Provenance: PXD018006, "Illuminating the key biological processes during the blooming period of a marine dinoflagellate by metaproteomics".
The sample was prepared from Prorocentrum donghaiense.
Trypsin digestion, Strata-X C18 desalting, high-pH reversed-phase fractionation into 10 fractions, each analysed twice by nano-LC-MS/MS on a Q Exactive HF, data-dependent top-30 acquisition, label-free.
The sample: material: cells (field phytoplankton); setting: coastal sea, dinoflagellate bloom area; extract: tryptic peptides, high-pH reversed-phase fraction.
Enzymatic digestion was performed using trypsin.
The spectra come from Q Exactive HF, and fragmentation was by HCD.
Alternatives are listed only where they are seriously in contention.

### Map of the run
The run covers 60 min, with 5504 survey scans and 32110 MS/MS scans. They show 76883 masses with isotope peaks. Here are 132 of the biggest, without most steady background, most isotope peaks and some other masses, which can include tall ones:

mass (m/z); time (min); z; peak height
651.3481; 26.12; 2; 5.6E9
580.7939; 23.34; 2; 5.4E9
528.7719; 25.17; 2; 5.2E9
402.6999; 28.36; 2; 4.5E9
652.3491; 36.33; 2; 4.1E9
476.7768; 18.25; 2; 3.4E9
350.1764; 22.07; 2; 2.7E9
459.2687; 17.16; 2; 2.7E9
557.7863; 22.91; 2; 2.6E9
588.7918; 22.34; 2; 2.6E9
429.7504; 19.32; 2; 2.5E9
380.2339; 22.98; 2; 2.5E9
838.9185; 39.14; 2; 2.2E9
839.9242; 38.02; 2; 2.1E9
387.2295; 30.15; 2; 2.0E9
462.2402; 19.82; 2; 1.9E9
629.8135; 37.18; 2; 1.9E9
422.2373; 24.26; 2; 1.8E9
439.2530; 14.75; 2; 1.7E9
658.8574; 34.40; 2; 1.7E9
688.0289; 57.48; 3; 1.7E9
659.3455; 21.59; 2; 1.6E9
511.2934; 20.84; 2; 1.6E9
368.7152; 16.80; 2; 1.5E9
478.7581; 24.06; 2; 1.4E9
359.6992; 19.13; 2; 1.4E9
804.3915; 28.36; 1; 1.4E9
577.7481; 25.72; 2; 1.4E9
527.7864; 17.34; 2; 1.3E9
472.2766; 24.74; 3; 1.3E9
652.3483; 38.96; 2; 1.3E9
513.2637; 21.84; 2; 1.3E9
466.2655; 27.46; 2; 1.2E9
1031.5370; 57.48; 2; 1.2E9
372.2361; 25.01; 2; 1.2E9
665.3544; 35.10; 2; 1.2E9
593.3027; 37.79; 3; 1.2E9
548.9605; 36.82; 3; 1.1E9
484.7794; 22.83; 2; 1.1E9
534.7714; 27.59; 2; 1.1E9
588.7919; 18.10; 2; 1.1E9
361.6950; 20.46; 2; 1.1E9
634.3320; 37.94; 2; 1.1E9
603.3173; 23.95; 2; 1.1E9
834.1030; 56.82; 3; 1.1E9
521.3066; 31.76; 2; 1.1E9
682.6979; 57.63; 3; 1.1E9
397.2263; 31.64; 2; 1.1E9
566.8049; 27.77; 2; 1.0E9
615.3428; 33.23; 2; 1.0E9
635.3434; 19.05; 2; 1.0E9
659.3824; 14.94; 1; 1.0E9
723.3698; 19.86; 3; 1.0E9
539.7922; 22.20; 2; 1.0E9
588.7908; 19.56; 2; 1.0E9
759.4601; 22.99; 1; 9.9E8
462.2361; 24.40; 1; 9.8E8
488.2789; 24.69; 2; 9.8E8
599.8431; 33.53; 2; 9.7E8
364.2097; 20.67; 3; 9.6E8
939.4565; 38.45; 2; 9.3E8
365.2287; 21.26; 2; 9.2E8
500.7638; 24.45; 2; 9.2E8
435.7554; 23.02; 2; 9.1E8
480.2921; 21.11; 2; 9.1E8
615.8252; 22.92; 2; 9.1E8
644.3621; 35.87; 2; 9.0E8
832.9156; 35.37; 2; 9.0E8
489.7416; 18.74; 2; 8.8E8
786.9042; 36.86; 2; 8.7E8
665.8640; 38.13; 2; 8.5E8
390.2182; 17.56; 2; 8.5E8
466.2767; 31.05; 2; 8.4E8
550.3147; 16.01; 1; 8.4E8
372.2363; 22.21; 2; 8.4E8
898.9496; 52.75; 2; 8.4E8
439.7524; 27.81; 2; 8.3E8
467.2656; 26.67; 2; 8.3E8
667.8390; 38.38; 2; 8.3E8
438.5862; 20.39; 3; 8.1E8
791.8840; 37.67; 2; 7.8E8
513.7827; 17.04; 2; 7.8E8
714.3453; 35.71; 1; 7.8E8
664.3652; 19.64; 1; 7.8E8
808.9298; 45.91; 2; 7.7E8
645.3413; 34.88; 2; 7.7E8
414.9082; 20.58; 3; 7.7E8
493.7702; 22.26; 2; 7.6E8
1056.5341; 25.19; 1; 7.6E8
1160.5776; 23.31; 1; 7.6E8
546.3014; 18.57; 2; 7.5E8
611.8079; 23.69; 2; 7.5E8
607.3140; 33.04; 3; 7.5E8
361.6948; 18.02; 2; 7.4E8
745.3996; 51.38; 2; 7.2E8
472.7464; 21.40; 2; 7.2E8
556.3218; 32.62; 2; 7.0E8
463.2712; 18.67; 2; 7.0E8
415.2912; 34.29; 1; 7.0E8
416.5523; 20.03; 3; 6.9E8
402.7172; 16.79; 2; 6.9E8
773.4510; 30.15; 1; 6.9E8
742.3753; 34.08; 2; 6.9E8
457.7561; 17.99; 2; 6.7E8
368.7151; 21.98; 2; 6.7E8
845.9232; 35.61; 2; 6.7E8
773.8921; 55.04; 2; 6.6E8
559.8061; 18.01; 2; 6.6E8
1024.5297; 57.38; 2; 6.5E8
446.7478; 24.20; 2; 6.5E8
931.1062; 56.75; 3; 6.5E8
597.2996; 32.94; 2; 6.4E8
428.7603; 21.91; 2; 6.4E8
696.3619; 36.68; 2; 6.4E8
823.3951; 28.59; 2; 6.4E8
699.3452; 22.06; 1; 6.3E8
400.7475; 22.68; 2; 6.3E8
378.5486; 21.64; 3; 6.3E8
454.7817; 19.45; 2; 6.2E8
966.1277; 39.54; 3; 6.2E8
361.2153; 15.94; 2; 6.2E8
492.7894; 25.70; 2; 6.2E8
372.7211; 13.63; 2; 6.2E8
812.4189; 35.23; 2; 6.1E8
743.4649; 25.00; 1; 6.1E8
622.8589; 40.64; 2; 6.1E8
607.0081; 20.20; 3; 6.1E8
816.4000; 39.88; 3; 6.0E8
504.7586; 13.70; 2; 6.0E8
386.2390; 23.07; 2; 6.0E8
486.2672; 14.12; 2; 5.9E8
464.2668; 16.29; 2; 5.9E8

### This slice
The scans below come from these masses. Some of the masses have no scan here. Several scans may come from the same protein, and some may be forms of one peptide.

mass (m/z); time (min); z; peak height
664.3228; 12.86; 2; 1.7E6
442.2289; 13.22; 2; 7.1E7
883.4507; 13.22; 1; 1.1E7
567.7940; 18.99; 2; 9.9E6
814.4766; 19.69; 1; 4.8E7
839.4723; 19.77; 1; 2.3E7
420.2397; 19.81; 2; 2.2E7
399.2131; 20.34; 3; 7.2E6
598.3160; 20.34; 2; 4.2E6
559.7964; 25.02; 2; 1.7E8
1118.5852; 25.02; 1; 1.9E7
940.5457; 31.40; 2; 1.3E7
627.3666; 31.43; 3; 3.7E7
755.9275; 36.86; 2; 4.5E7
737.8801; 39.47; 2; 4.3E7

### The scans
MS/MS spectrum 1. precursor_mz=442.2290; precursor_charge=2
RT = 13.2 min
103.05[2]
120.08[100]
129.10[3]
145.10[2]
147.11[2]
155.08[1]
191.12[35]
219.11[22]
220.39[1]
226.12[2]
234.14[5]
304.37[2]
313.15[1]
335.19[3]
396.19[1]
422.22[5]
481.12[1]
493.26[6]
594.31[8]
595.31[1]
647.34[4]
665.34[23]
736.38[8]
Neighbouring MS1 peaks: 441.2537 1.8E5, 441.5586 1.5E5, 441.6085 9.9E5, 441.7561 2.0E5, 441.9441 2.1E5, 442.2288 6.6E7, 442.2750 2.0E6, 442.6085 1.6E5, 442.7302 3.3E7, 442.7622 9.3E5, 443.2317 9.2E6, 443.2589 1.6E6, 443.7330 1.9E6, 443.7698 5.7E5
Peak identities:
y1+ +K	147.11
y2+ +S	234.14
y3+ +T	335.19
y4+ +S	422.22
y5+ +A	493.26
y6+ +T	594.31
y7+ +A	665.34
y8+ +A	736.38
b2+ +FA	219.11
y1-H2O+	129.10
y7-H2O+	647.34
a2+	191.12
imm. F	120.08
Leading candidate: FAATASTSK [near certain]

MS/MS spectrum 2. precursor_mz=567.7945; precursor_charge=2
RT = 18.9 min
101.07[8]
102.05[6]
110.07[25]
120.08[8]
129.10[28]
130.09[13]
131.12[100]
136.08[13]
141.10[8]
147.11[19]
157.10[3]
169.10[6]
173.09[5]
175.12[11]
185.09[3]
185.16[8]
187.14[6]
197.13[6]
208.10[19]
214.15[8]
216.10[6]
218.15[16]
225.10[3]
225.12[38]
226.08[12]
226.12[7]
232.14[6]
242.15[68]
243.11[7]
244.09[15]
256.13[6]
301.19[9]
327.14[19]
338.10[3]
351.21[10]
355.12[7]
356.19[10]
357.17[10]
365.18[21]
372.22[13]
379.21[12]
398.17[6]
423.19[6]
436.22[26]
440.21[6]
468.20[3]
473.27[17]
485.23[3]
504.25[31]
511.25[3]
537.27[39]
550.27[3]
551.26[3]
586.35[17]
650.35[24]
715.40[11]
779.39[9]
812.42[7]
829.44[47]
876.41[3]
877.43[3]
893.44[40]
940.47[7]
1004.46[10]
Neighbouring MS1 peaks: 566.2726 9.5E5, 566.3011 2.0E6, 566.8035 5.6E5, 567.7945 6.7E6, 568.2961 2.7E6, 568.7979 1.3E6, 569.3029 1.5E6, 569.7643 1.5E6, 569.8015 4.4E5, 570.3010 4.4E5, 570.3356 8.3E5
Peak identities:
y1+ +K	147.11
y2+ +A	218.15
y3+ +M(ox)	365.18
y4+ +A	436.22
y5+ +T	537.27
y6+ +L	650.35
y7+ +E	779.39
y8+ +N	893.44
y9++ +Q	511.25
b2+ +LQ	242.15
b3+ +N	356.19
b4+ +E	485.23
y1-H2O+	129.10
y1-NH3+	130.09
y3-CH4SO+	301.19
y4-CH4SO+	372.22
y5-CH4SO+	473.27
y6-CH4SO+	586.35
y7-CH4SO+	715.40
y8-CH4SO+	829.44
y8-NH3+	876.41
y9-NH3+	1004.46
b2-NH3+	225.12
b4-NH3+	468.20
a2+	214.15
imm. Q	101.07
imm. E	102.05
Leading candidate: LQNELTAM(ox)AK [near certain]

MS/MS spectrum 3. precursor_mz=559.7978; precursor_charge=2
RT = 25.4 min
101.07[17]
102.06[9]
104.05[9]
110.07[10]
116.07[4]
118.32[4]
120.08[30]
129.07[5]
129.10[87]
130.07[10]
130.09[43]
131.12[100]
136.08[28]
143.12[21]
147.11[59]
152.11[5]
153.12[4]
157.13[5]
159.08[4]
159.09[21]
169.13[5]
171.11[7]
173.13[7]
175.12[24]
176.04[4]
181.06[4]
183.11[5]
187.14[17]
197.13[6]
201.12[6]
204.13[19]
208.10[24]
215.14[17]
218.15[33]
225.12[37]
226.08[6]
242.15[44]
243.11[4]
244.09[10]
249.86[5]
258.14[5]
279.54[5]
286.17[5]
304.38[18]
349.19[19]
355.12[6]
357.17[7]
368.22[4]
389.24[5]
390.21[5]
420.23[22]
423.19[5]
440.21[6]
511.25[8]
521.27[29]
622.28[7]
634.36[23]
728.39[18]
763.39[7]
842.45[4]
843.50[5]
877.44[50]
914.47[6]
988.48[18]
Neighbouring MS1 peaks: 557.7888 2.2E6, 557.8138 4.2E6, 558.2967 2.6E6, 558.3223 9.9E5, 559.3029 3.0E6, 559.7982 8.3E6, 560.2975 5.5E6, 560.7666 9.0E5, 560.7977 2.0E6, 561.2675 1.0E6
Compared with scan 2, this peptide measures about 15.99 Da lighter. The peaks in common include that scan's b2+, y1+ and y2+. Shifted by that mass: that scan's y3+ to 349.19, y4+ to 420.23, y5+ to 521.27, y6+ to 634.36, y8+ to 877.44.
Peak identities:
y1+ +K	147.11
y2+ +A	218.15
y3+ +M	349.19
y4+ +A	420.23
y5+ +T	521.27
y6+ +L	634.36
y8+ +NE	877.44
b2+ +LQ	242.15
y1-H2O+	129.10
y1-NH3+	130.09
y2-NH3+	201.12
y9-NH3+	988.48
b2-NH3+	225.12
internal LTA	286.17
internal NEL	357.17
imm. Q	101.07
imm. E	102.06
imm. M	104.05
Leading candidate: LQNELTAMAK [near certain]

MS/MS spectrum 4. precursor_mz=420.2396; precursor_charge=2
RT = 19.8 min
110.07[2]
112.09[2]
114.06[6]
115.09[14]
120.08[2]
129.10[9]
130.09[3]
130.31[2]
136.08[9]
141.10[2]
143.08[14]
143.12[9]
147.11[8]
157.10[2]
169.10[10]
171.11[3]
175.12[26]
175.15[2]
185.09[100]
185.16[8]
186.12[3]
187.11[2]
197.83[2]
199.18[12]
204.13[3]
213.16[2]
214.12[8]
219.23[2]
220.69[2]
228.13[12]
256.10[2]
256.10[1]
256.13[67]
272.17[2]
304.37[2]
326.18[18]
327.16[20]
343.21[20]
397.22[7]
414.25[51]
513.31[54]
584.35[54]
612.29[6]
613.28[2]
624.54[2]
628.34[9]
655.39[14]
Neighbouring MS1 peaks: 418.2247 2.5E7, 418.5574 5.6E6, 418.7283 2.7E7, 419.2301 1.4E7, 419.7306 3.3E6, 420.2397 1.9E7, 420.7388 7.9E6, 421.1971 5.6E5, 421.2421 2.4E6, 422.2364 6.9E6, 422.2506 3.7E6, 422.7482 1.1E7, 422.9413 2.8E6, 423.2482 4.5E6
Peak identities:
y1+ +R	175.12
y3+ +PA	343.21
y4+ +A	414.25
y5+ +V	513.31
y6+ +A	584.35
y7+ +A	655.39
b1+ +(ac)-A	114.06
b2+ +A	185.09
b3+ +A	256.13
b4+ +A	327.16
y3-NH3+	326.18
y4-NH3+	397.22
a2+	157.10
a3+	228.13
internal AA-CO	115.09
internal AP-CO	141.10
internal AA	143.08
internal AV-CO	143.12
internal AP	169.10
internal AV	171.11
internal AAA	214.12
imm. R-NH3	112.09
Leading candidate: (ac)-AAAAVAPAR [near certain]

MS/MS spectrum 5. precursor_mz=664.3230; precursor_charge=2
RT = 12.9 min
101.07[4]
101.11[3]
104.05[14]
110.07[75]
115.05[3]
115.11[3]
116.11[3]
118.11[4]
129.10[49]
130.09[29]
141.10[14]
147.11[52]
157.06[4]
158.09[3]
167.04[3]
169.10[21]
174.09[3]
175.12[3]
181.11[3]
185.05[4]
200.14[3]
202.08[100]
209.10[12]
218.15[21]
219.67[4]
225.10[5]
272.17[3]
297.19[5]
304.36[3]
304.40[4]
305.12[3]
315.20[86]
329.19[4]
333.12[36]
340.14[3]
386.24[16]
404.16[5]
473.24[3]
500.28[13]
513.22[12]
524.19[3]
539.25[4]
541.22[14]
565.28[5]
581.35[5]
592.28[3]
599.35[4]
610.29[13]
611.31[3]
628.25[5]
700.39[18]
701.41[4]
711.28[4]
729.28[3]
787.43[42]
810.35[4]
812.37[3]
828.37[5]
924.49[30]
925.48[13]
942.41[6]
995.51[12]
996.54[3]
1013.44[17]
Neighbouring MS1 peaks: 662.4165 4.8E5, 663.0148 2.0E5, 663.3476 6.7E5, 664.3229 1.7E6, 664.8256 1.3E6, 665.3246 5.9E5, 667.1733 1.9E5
Peak identities:
y1+ +K	147.11
y2+ +A	218.15
y3+ +P	315.20
y4+ +A	386.24
y5+ +N	500.28
y6+ +V	599.35
y7+ +T	700.39
y8+ +S	787.43
y9+ +H	924.49
b2+ +SN	202.08
b3+ +M	333.12
b4+ +A	404.16
b5+ +H	541.22
b6+ +S	628.25
b8+ +TV	828.37
b9+ +N	942.41
b10+ +A	1013.44
y1-H2O+	129.10
y1-NH3+	130.09
y2-H2O+	200.14
y3-H2O+	297.19
b2-NH3+	185.05
b5-NH3+	524.19
b7-H2O+	711.28
b8-H2O+	810.35
a2+	174.09
a3+	305.12
a5+	513.22
internal AP-CO	141.10
internal AP	169.10
internal AH-CO	181.11
internal AH	209.10
internal HS	225.10
internal MAH	340.14
imm. K	101.11
imm. M	104.05
imm. H	110.07
Leading candidate: SNMAHSTVNAPAK [near certain]

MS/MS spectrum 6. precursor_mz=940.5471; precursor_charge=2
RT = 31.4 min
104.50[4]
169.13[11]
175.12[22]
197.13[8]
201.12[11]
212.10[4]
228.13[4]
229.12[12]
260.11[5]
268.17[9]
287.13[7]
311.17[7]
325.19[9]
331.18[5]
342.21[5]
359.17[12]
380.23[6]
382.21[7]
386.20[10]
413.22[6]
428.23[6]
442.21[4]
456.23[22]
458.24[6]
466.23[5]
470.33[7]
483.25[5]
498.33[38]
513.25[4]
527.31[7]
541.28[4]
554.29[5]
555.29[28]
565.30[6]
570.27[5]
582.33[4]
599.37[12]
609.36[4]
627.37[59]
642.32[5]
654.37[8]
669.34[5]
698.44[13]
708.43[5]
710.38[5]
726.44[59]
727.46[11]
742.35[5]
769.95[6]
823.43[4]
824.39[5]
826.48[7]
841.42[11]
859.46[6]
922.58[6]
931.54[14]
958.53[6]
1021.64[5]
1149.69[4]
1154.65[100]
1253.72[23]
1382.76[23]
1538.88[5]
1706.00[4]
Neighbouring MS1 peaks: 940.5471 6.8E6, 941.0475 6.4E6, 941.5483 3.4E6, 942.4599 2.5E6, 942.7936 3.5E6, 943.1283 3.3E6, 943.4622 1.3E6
Peak identities:
y1+ +R	175.12
y7+	859.46
y8+ +V	958.53
y10+ +PV	1154.65
y11+ +V	1253.72
y13+ +K(me)E(me)	1538.88
y13++	769.95
y14++ +I	826.48
b2+ +EV	229.12
b5+ +IK(me)E(me)	627.37
b6+ +V	726.44
b9+ +PVV	1021.64
b10+ +Q	1149.69
y2-NH3+	287.13
y3-NH3+	386.20
b5-H2O+	609.36
b6-H2O+	708.43
a2+	201.12
a5+	599.37
a6+	698.44
parent-H2O++	931.54
internal VP-CO	169.13
internal VP	197.13
internal VQ	228.13
internal VIK(me)E(me)	498.33
Leading candidate: EVIK(me)E(me)VPVVQVQTVER [long shot]

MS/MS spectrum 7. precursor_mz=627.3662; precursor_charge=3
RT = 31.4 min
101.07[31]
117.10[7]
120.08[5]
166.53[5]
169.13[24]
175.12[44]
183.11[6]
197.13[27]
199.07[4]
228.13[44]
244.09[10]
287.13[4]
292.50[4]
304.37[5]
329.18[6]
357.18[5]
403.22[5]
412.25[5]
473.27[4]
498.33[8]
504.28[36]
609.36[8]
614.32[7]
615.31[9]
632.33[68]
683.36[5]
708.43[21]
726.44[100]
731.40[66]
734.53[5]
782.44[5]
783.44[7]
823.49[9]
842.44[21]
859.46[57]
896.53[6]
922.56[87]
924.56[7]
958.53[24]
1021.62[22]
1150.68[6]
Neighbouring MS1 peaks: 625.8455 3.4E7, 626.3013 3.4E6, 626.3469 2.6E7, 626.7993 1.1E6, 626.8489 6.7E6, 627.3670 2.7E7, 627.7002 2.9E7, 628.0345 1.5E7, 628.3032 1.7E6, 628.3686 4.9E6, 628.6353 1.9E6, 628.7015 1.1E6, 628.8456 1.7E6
Peak identities:
y1+ +R	175.12
y3+ +VE	403.22
y4+ +T	504.28
y5+ +Q	632.33
y6+ +V	731.40
y7+ +Q	859.46
y8+ +V	958.53
b4+	498.33
b6+ +EV	726.44
b7+ +P	823.49
b7++	412.25
b8+ +V	922.56
b9+ +V	1021.62
y2-NH3+	287.13
y5-H2O+	614.32
y5-NH3+	615.31
y7-NH3+	842.44
y12-NH3++	683.36
b5-H2O+	609.36
b6-H2O+	708.43
internal VP-CO	169.13
internal VP	197.13
internal VQ	228.13
internal VQT	329.18
imm. Q	101.07
Leading candidate: E(me)VIK(me)EVPVVQVQTVER [toss-up] / E(me)VIKE(me)VPVVQVQTVER [long shot] / EVIK(me)E(me)VPVVQVQTVER [long shot]

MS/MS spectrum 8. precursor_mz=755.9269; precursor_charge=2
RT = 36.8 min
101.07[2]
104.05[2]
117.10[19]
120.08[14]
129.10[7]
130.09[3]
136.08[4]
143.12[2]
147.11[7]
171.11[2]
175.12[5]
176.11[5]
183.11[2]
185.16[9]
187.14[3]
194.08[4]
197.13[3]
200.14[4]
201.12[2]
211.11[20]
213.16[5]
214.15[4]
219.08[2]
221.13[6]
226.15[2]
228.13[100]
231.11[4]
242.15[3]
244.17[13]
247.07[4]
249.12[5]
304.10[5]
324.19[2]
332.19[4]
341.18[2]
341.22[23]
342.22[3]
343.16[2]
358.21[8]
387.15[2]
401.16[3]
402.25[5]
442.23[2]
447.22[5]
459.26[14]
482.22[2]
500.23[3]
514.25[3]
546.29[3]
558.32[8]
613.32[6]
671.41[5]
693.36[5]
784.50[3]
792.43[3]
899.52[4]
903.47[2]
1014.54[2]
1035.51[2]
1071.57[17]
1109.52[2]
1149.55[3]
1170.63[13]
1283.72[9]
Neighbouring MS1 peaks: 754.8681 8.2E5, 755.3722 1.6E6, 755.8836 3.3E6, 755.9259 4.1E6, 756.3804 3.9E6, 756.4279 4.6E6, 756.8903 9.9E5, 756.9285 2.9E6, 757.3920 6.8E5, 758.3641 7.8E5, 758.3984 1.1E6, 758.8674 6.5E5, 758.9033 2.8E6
Peak identities:
y1+ +K	147.11
y2+ +P	244.17
y3+ +N	358.21
y4+ +T	459.26
y5+ +V	558.32
y6+ +L	671.41
y7+ +L	784.50
y8+ +D	899.52
y9+ +D	1014.54
y10+ +G	1071.57
y11+ +V	1170.63
y12+ +I	1283.72
b2+ +VQ	228.13
b3+ +I	341.22
y1-H2O+	129.10
y1-NH3+	130.09
y2-H2O+	226.15
y3-NH3+	341.18
y4-NH3+	442.23
b2-NH3+	211.11
b3-NH3+	324.19
a2+	200.14
internal VT-H2O	183.11
internal IV-CO	185.16
internal VT	201.12
internal IV	213.16
internal QI-CO	214.15
internal QI	242.15
internal VGDD	387.15
internal GDDL	401.16
imm. Q	101.07
Leading candidate: VQIVGDDLLVTNPK [near certain]

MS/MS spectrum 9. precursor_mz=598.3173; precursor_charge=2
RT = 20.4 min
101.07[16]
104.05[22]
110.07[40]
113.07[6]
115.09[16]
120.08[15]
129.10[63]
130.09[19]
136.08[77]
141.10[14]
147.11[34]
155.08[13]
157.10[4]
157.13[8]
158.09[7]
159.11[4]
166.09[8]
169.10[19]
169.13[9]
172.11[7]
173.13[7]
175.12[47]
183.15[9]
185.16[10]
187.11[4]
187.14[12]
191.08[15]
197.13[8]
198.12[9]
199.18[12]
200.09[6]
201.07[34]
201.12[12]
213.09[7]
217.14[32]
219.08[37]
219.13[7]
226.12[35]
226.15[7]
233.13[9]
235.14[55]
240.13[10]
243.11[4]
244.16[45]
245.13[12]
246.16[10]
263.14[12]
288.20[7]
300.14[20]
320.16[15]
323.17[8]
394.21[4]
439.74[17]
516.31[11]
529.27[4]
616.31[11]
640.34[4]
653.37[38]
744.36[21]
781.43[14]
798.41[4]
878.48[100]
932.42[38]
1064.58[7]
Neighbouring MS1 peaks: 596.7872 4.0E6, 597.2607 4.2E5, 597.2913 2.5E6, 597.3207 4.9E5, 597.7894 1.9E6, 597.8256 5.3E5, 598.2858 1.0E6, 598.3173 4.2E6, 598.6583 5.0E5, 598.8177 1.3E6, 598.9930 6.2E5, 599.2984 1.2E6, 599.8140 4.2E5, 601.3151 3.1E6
Peak identities:
y1+ +R	175.12
y2+ +I	288.20
y4+ +EV	516.31
y5+ +H	653.37
y6+ +Q	781.43
y7+ +P	878.48
y7++	439.74
y9+ +SV	1064.58
b2+ +MS	219.08
y1-NH3+	158.09
b2-H2O+	201.07
b3-H2O+	300.14
a2+	191.08
imm. Q	101.07
imm. M	104.05
imm. H	110.07
Leading candidate: MSVPQHEVIR [near certain]

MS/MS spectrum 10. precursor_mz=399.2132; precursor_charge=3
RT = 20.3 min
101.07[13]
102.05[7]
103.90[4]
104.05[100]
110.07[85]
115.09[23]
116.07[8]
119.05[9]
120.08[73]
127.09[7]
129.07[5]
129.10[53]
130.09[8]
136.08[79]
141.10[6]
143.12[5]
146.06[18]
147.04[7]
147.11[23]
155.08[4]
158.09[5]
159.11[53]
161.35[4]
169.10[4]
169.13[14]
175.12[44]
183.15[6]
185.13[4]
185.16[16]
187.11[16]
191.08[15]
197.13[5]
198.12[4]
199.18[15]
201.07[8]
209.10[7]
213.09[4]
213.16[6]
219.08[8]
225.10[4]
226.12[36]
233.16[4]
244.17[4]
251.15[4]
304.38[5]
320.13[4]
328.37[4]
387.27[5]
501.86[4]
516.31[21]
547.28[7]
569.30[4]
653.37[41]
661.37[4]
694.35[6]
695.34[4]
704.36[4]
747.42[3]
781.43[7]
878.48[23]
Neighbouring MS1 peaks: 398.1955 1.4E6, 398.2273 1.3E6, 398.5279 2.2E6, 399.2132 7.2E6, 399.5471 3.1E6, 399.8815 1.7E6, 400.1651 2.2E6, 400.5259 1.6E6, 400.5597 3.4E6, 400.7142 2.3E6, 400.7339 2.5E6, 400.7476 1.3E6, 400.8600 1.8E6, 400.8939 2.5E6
Same neutral mass as scan 9, in a different charge state and at about the same time. Recurring here: scan 9's b2+, y1+, y4+, y5+, y6+ and y7+.
Peak identities:
y1+ +R	175.12
y3+ +VI	387.27
y4+ +E	516.31
y5+ +H	653.37
y6+ +Q	781.43
y7+ +P	878.48
b2+ +MS	219.08
y1-NH3+	158.09
b2-H2O+	201.07
a2+	191.08
imm. Q	101.07
imm. E	102.05
imm. M	104.05
imm. H	110.07
Leading candidate: MSVPQHEVIR [near certain]

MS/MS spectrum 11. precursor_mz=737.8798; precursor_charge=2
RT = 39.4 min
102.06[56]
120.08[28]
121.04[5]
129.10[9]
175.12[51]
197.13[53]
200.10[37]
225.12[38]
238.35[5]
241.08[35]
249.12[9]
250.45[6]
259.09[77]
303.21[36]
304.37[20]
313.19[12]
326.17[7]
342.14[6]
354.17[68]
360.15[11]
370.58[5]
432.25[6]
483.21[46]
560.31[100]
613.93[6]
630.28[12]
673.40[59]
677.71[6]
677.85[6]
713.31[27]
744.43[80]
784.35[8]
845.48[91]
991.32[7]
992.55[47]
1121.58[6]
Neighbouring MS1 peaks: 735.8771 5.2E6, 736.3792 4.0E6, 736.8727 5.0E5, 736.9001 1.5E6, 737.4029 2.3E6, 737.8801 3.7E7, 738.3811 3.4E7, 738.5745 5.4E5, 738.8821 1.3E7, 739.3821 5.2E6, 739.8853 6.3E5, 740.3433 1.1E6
Peak identities:
y1+ +R	175.12
y2+ +K	303.21
y3+ +E	432.25
y5+ +GA	560.31
y6+ +L	673.40
y7+ +A	744.43
y8+ +T	845.48
y9+ +F	992.55
y10+ +E	1121.58
b2+ +(pyro)-QI	225.12
b3+ +E	354.17
b4+ +E	483.21
b5+ +F	630.28
b6-H2O+	713.31
b7-H2O+	784.35
a2+	197.13
a3+	326.17
internal EE-H2O	241.08
internal FT	249.12
internal EE	259.09
internal ALGA	313.19
imm. E	102.06
imm. F	120.08
Leading candidate: (pyro)-QIEEFTALGAEKR [near certain]

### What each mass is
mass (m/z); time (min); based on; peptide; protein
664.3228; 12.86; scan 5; SNMAHSTVNAPAK; phosphopyruvate hydratase (A0ABN9UTW9)
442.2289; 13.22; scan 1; FAATASTSK; Thioredoxin domain-containing protein (A0ABN9Y849)
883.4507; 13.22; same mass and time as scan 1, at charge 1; FAATASTSK; Thioredoxin domain-containing protein (A0ABN9Y849)
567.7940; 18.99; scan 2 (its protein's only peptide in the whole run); LQNELTAM(ox)AK; Uncharacterized protein (A0ABN9UC49) (rests on one peptide)
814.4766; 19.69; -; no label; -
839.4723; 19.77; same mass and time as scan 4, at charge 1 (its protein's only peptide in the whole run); (ac)-AAAAVAPAR; Proteasomal ATPase second OB domain-containing protein (A0ABN9UHD4) (rests on one peptide)
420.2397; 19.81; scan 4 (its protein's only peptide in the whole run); (ac)-AAAAVAPAR; Proteasomal ATPase second OB domain-containing protein (A0ABN9UHD4) (rests on one peptide)
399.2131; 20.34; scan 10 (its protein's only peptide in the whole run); MSVPQHEVIR; 6-phosphofructo-2-kinase domain-containing protein (A0ABN9V112) (rests on one peptide)
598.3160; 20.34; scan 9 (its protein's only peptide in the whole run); MSVPQHEVIR; 6-phosphofructo-2-kinase domain-containing protein (A0ABN9V112) (rests on one peptide)
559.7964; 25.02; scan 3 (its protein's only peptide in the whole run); LQNELTAMAK; Uncharacterized protein (A0ABN9UC49) (rests on one peptide)
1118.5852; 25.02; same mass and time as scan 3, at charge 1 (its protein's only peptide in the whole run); LQNELTAMAK; Uncharacterized protein (A0ABN9UC49) (rests on one peptide)
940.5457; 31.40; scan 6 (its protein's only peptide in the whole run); EVIK(me)E(me)VPVVQVQTVER (only a guess); Subtilisin (A0ABN9VH42), if the peptide is right (rests on one peptide)
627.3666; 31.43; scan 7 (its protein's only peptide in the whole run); E(me)VIK(me)EVPVVQVQTVER (site uncertain); Subtilisin (A0ABN9VH42) (rests on one peptide)
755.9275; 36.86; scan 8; VQIVGDDLLVTNPK; phosphopyruvate hydratase (A0ABN9UTW9)
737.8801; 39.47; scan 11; (pyro)-QIEEFTALGAEKR; a variant or close relative of Thioredoxin domain-containing protein (A0ABN9Y849)

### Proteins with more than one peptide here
- Scans 1 and 11: 2 peptides of Thioredoxin domain-containing protein (PCOR1329_LOCUS82390, A0ABN9Y849, Prorocentrum cordatum) or of its close relatives.
- Scans 5 and 8: 2 peptides of phosphopyruvate hydratase (PCOR1329_LOCUS51639, A0ABN9UTW9, Prorocentrum cordatum). These scans cover residues 13-25 and 890-903 of its 1898 residues.